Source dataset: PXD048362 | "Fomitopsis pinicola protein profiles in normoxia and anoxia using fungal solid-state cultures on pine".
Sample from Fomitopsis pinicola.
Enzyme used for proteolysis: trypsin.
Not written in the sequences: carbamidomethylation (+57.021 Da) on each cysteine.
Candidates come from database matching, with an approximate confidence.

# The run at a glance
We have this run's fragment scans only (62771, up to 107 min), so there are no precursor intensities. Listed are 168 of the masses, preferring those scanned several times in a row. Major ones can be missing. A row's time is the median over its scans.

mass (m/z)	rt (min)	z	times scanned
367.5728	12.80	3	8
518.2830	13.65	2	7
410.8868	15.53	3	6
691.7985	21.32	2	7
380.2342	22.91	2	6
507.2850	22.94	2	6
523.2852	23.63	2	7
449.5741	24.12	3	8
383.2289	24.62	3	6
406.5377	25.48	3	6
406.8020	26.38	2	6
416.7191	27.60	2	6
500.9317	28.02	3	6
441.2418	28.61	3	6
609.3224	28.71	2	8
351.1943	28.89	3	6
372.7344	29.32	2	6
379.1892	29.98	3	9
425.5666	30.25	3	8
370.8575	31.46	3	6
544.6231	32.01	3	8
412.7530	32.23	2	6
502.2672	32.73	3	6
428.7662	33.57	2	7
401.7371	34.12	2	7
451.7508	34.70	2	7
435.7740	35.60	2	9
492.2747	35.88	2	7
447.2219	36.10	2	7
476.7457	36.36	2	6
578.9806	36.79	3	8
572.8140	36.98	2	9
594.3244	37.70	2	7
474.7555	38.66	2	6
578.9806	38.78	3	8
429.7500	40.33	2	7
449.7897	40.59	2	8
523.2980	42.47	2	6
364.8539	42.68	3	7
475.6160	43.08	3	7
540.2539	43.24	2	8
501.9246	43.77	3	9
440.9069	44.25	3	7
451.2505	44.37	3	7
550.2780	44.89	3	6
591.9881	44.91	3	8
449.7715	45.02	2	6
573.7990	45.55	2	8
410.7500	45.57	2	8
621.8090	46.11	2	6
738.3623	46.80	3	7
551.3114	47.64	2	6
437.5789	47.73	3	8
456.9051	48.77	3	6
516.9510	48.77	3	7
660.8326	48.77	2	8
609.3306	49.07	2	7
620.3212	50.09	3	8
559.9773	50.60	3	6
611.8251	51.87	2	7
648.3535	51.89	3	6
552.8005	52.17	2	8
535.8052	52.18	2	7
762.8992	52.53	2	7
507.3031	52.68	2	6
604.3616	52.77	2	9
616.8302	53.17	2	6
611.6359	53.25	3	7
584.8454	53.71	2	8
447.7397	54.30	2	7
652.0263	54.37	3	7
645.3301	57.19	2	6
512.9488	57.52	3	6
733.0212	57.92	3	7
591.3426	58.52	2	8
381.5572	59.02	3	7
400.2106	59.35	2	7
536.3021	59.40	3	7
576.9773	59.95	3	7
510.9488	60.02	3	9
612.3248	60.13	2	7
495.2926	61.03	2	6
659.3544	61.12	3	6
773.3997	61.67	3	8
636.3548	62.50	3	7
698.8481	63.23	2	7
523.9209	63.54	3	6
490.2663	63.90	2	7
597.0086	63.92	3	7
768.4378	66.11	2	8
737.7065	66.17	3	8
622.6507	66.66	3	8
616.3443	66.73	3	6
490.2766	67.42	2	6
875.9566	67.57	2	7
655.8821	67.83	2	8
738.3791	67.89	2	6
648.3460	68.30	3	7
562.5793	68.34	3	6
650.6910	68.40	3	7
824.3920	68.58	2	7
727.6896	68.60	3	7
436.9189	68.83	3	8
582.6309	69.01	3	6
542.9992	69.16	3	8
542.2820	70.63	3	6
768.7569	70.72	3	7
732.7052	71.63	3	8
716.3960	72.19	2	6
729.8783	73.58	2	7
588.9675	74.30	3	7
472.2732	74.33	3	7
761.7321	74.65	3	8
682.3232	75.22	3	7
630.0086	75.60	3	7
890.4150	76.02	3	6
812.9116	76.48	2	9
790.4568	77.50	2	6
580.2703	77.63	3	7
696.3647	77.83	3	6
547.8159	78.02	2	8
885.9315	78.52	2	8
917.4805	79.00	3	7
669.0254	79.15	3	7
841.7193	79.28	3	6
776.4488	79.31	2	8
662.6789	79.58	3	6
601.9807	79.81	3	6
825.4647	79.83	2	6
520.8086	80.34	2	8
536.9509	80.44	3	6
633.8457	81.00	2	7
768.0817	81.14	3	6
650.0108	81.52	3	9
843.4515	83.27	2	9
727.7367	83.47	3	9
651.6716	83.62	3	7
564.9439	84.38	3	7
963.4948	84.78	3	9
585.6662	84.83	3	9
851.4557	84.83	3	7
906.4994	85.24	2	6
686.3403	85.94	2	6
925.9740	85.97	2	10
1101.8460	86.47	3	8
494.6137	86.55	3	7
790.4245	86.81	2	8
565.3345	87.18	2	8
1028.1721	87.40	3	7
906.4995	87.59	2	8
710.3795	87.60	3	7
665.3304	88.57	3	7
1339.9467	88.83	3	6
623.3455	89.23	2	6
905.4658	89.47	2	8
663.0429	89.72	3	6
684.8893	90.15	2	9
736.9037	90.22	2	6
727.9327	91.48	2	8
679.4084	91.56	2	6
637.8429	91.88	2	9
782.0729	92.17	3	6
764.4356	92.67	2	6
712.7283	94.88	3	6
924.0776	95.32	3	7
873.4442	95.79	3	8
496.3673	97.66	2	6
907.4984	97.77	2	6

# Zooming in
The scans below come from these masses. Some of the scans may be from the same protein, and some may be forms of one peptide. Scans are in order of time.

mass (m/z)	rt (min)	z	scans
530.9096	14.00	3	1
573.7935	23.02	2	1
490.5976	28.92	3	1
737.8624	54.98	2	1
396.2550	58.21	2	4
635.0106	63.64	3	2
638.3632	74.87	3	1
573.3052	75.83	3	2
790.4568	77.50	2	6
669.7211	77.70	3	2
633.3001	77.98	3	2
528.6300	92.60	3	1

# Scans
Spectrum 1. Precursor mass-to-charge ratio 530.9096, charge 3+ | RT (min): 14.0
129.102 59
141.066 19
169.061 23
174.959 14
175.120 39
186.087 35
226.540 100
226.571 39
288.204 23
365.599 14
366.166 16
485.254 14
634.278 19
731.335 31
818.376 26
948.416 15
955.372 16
Hits: {"ANSGWKESPESNER": 0.90}
From: Alpha/beta-hydrolase (FOMPIDRAFT_1135699, S8EVL3, Fomitopsis schrenkii)
Ions assigned:
- 169.061: b2-NH3+
- 175.120: y1+
- 186.087: b2+
- 366.166: y6++
- 634.278: y5+
- 731.335: y6+
- 818.376: y7+

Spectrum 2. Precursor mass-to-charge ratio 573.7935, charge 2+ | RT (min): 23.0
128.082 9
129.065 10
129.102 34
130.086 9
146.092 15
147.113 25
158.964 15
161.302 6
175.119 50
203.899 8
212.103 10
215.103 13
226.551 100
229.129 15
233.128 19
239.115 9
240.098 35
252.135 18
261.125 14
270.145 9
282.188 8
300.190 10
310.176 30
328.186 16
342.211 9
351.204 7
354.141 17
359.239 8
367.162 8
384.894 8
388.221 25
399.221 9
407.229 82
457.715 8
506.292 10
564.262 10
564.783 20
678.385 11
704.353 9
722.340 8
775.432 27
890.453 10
Hits: {"QQDPATVPYK": 0.99}
From: Alpha/beta-hydrolase (FOMPIDRAFT_1135699, S8EVL3, Fomitopsis schrenkii)
Ions assigned:
- 129.102: y1-H2O+
- 130.086: y1-NH3+
- 147.113: y1+
- 229.129: a2+
- 233.128: int PY-CO
- 239.115: b2-H2O+
- 240.098: b2-NH3+
- 252.135: int PAT-H2O
- 261.125: int PY
- 270.145: int PAT
- 310.176: y2+
- 354.141: b3-H2O+
- 388.221: y7++
- 407.229: y3+
- 506.292: y4+
- 564.783: parent-H2O++
- 678.385: y6+
- 722.340: b7-H2O+
- 775.432: y7+
- 890.453: y8+

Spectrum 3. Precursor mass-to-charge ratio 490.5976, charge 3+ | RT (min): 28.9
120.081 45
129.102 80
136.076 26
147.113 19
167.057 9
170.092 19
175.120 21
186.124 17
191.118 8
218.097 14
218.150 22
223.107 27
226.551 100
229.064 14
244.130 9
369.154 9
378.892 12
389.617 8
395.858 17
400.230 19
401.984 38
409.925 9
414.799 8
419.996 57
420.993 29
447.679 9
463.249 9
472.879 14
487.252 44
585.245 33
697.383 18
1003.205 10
Hits: no peptide assigned

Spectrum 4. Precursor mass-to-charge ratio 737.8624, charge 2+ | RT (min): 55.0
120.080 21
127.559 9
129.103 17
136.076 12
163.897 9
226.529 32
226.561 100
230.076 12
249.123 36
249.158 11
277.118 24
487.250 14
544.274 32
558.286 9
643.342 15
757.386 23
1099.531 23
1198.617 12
Hits: {"EFVDNLNVGPDGAK": 0.90}
From: Alpha/beta-hydrolase (FOMPIDRAFT_1135699, S8EVL3, Fomitopsis schrenkii)
Ions assigned:
- 120.080: immonium F
- 129.103: y1-H2O+
- 230.076: int DN
- 249.123: a2+
- 277.118: b2+
- 487.250: y5+
- 544.274: y6+
- 643.342: y7+
- 757.386: y8+
- 1099.531: y11+
- 1198.617: y12+

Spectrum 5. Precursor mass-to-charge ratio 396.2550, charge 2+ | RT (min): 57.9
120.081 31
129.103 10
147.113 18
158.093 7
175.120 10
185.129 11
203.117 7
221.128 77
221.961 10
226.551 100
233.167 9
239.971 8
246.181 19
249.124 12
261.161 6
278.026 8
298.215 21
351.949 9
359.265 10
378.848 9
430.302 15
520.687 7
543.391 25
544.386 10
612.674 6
Hits: {"TFLALVK": 0.90}
From: Alpha/beta-hydrolase (FOMPIDRAFT_1135699, S8EVL3, Fomitopsis schrenkii)
Ions assigned:
- 120.081: immonium F
- 129.103: y1-H2O+
- 147.113: y1+
- 185.129: int LA
- 221.128: a2+
- 233.167: int FL-CO
- 246.181: y2+
- 249.124: b2+
- 261.161: int FL
- 298.215: int LAL
- 359.265: y3+
- 430.302: y4+
- 543.391: y5+

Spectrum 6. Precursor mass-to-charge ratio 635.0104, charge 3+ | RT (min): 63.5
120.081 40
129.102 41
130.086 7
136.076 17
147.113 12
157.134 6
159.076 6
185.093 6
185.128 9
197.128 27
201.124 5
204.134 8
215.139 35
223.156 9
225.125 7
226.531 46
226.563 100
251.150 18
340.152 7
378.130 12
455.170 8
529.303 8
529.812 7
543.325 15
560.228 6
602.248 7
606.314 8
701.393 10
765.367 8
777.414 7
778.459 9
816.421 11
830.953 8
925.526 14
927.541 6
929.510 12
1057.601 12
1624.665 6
Hits: {"EIDDFLIKLDGTPNKGK": 0.99}
From: phosphopyruvate hydratase (FOMPIDRAFT_1026101, S8F7G9, Fomitopsis schrenkii)
Ions assigned:
- 120.081: immonium F
- 129.102: y1-H2O+
- 130.086: y1-NH3+
- 147.113: y1+
- 204.134: y2+
- 215.139: a2+
- 225.125: b2-H2O+
- 340.152: b3-H2O+
- 378.130: int DDF
- 529.303: y10++
- 543.325: y5+
- 602.248: b5-H2O+
- 701.393: y7+
- 816.421: y8+
- 830.953: y15++
- 929.510: y9+
- 1057.601: y10+

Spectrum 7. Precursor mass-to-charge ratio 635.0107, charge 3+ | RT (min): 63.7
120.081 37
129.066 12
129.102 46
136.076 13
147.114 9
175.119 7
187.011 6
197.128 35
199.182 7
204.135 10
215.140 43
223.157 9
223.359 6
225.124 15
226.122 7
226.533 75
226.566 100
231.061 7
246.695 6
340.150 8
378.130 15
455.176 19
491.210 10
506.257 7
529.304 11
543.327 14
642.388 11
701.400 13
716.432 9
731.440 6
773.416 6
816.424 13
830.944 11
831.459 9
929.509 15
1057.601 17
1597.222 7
The same precursor as scan 6 and at about the same time. The peaks in common include that scan's y2+, y5+, y7+, y8+, y9+, y10+, y10++ and y15++.
Hits: {"EIDDFLIKLDGTPNKGK": 0.99}
From: phosphopyruvate hydratase (FOMPIDRAFT_1026101, S8F7G9, Fomitopsis schrenkii)
Ions assigned:
- 120.081: immonium F
- 129.102: y1-H2O+
- 147.114: y1+
- 204.135: y2+
- 215.140: a2+
- 225.124: b2-H2O+
- 340.150: b3-H2O+
- 378.130: int DDF
- 455.176: b4-H2O+
- 529.304: y10++
- 543.327: y5+
- 642.388: y12++
- 701.400: y7+
- 816.424: y8+
- 830.944: y15++
- 929.509: y9+
- 1057.601: y10+

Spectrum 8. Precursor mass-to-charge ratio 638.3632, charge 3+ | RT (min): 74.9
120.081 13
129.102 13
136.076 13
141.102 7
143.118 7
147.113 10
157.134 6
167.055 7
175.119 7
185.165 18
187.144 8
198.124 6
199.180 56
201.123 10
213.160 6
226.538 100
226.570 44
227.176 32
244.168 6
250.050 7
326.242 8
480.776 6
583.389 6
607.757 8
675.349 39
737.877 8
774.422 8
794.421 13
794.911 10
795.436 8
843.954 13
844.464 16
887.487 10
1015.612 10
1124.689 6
Hits: {"ILVLSGAEDKLVPWSASK": 0.99}
From: Alpha/beta-hydrolase (FOMPIDRAFT_1135699, S8EVL3, Fomitopsis schrenkii)
Ions assigned:
- 129.102: y1-H2O+
- 147.113: y1+
- 199.180: a2+
- 227.176: b2+
- 326.242: b3+
- 583.389: b6+
- 675.349: y6+
- 737.877: y14++
- 774.422: y7+
- 794.421: y15++
- 843.954: y16++
- 887.487: y8+
- 1015.612: y9+

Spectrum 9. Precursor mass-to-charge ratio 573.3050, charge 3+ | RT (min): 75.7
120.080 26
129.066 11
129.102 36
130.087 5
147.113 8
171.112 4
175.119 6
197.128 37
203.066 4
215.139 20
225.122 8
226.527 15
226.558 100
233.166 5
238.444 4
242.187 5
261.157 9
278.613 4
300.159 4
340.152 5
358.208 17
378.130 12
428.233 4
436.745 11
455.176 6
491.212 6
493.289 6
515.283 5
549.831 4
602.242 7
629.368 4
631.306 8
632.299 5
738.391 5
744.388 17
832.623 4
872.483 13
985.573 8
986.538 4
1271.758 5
Compared with scan 6, this peptide measures about 185.12 Da lighter. The peaks in common include scan 6's y1+. Moved by the same mass, divided by the ion's charge: that scan's y5+ to 358.208 (y3+ here), y8+ to 631.306 (y6+ here), y9+ to 744.388 (y7+ here), y10+ to 872.483 (y8+ here), y10++ to 436.745 (y8++ here).
Hits: {"EIDDFLIKLDGTPNK": 0.99}
From: phosphopyruvate hydratase (FOMPIDRAFT_1026101, S8F7G9, Fomitopsis schrenkii)
Ions assigned:
- 120.080: immonium F
- 129.102: y1-H2O+
- 130.087: y1-NH3+
- 147.113: y1+
- 215.139: a2+
- 225.122: b2-H2O+
- 242.187: int IK
- 261.157: y2+
- 340.152: b3-H2O+
- 358.208: y3+
- 378.130: int DDF
- 428.233: y8-NH3++
- 436.745: y8++
- 455.176: b4-H2O+
- 491.212: int IDDF
- 493.289: y9++
- 549.831: y10++
- 602.242: b5-H2O+
- 631.306: y6+
- 738.391: y13++
- 744.388: y7+
- 872.483: y8+
- 985.573: y9+

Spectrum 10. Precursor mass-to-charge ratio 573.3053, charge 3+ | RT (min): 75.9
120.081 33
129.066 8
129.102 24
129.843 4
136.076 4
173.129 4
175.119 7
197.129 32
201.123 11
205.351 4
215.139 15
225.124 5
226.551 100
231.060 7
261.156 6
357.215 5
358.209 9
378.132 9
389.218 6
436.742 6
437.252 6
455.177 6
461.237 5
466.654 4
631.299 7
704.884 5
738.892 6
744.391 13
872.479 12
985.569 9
Same precursor as scan 9 and at about the same time. The peaks in common include that scan's y2+, y3+, y6+, y7+, y8+, y8++ and y9+.
Hits: {"EIDDFLIKLDGTPNK": 0.90}
From: phosphopyruvate hydratase (FOMPIDRAFT_1026101, S8F7G9, Fomitopsis schrenkii)
Ions assigned:
- 120.081: immonium F
- 129.102: y1-H2O+
- 215.139: a2+
- 225.124: b2-H2O+
- 261.156: y2+
- 357.215: int KLD
- 358.209: y3+
- 378.132: int DDF
- 436.742: y8++
- 455.177: b4-H2O+
- 631.299: y6+
- 744.391: y7+
- 872.479: y8+
- 985.569: y9+

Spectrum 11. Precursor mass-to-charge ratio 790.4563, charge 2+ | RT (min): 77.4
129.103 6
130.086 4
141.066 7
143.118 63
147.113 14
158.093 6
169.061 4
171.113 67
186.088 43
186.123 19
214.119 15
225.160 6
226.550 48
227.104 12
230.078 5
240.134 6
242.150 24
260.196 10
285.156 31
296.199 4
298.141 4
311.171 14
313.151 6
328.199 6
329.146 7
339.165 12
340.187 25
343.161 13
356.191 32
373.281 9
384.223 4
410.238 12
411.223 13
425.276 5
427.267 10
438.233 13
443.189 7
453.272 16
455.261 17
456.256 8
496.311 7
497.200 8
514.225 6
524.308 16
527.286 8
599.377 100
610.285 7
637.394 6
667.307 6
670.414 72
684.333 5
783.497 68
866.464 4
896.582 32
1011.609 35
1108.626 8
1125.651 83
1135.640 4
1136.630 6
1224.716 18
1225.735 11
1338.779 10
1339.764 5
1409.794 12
Hits: {"AVANVNDIIAPELIK": 0.99}
From: phosphopyruvate hydratase (FOMPIDRAFT_1026101, S8F7G9, Fomitopsis schrenkii)
Ions assigned:
- 129.103: y1-H2O+
- 130.086: y1-NH3+
- 143.118: a2+
- 147.113: y1+
- 158.093: int AN-CO
- 171.113: b2+
- 186.088: int AN
- 186.123: int NV-CO
- 214.119: int NV
- 227.104: int PE
- 230.078: int ND
- 242.150: b3+
- 260.196: y2+
- 285.156: int VAN
- 298.141: int APE
- 328.199: a4+
- 329.146: int VND
- 339.165: b4-NH3+
- 340.187: int PEL
- 343.161: int NDI
- 356.191: b4+
- 373.281: y3+
- 384.223: int VANV
- 411.223: int IAPE
- 427.267: a5+
- 438.233: b5-NH3+
- 443.189: int NVND
- 453.272: int PELI
- 455.261: b5+
- 599.377: y5+
- 667.307: b7-NH3+
- 670.414: y6+
- 684.333: b7+
- 783.497: y7+
- 896.582: y8+
- 1011.609: y9+
- 1108.626: y10-NH3+
- 1125.651: y10+
- 1224.716: y11+
- 1409.794: y13+

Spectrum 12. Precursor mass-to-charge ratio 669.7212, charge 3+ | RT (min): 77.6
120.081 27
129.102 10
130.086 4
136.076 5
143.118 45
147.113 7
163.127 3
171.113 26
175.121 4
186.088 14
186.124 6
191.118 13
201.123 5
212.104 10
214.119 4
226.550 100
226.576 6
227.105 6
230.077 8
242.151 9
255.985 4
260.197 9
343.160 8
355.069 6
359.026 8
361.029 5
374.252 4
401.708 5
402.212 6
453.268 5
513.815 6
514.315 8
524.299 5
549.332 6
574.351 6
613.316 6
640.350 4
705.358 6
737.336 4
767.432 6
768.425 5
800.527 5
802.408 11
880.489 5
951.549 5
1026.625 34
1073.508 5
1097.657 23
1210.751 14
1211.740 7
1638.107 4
Relative to scan 11, this peptide measures about 427.24 Da heavier. Recurring here: that scan's b2+, b3+, y1+ and y2+. Moved by the same mass: that scan's y3+ to 800.527 (y7+ here), y5+ to 1026.625 (y9+ here), y6+ to 1097.657 (y10+ here), y7+ to 1210.751 (y11+ here).
Hits: {"AVANVNDIIAPELIKADLK": 0.99}
From: phosphopyruvate hydratase (FOMPIDRAFT_1026101, S8F7G9, Fomitopsis schrenkii)
Ions assigned:
- 129.102: y1-H2O+
- 130.086: y1-NH3+
- 143.118: a2+
- 147.113: y1+
- 171.113: b2+
- 242.151: b3+
- 260.197: y2+
- 343.160: int NDI
- 453.268: int PELI
- 513.815: y9++
- 514.315: y9++ isotope
- 549.332: y10++
- 574.351: y5+
- 800.527: y7+
- 1026.625: y9+
- 1097.657: y10+
- 1210.751: y11+

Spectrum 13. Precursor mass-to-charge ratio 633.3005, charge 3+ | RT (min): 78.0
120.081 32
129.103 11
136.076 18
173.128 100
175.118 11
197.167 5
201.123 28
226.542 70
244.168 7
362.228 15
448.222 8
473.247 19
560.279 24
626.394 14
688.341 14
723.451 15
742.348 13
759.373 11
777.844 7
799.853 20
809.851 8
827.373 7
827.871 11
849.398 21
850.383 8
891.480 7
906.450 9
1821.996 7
Hits: no reliable match

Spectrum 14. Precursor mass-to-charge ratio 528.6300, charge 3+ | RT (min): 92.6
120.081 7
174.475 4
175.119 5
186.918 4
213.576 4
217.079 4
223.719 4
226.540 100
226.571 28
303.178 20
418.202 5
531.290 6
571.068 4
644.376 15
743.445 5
Hits: {"SQGQDLIVVLLDQR": 0.90}
From: Alpha/beta-hydrolase (FOMPIDRAFT_1135699, S8EVL3, Fomitopsis schrenkii)
Ions assigned:
- 175.119: y1+
- 303.178: y2+
- 418.202: y3+
- 531.290: y4+
- 644.376: y5+
- 743.445: y6+

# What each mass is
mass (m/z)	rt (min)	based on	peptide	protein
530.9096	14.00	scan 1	ANSGWKESPESNER	Alpha/beta-hydrolase (S8EVL3)
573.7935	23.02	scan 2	QQDPATVPYK	Alpha/beta-hydrolase (S8EVL3)
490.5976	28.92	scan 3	no label	-
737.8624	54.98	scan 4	EFVDNLNVGPDGAK	Alpha/beta-hydrolase (S8EVL3)
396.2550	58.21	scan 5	TFLALVK	Alpha/beta-hydrolase (S8EVL3)
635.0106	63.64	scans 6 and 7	EIDDFLIKLDGTPNKGK	phosphopyruvate hydratase (S8F7G9)
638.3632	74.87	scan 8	ILVLSGAEDKLVPWSASK	Alpha/beta-hydrolase (S8EVL3)
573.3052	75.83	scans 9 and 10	EIDDFLIKLDGTPNK	phosphopyruvate hydratase (S8F7G9)
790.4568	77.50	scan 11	AVANVNDIIAPELIK	phosphopyruvate hydratase (S8F7G9)
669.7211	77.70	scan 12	AVANVNDIIAPELIKADLK	phosphopyruvate hydratase (S8F7G9)
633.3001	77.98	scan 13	no label	-
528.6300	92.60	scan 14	SQGQDLIVVLLDQR	Alpha/beta-hydrolase (S8EVL3)

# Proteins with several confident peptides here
- Scans 1, 2, 4, 5, 8 and 14: 6 peptides of Alpha/beta-hydrolase (FOMPIDRAFT_1135699, S8EVL3, Fomitopsis schrenkii). These scans cover residues 68-81, 92-105, 200-216 and 229-260 of its 291 residues.
- Scans 6, 7, 9, 10, 11 and 12: 4 peptides of phosphopyruvate hydratase (FOMPIDRAFT_1026101, S8F7G9, Fomitopsis schrenkii). These scans cover residues 65-83 and 89-105 of its 442 residues.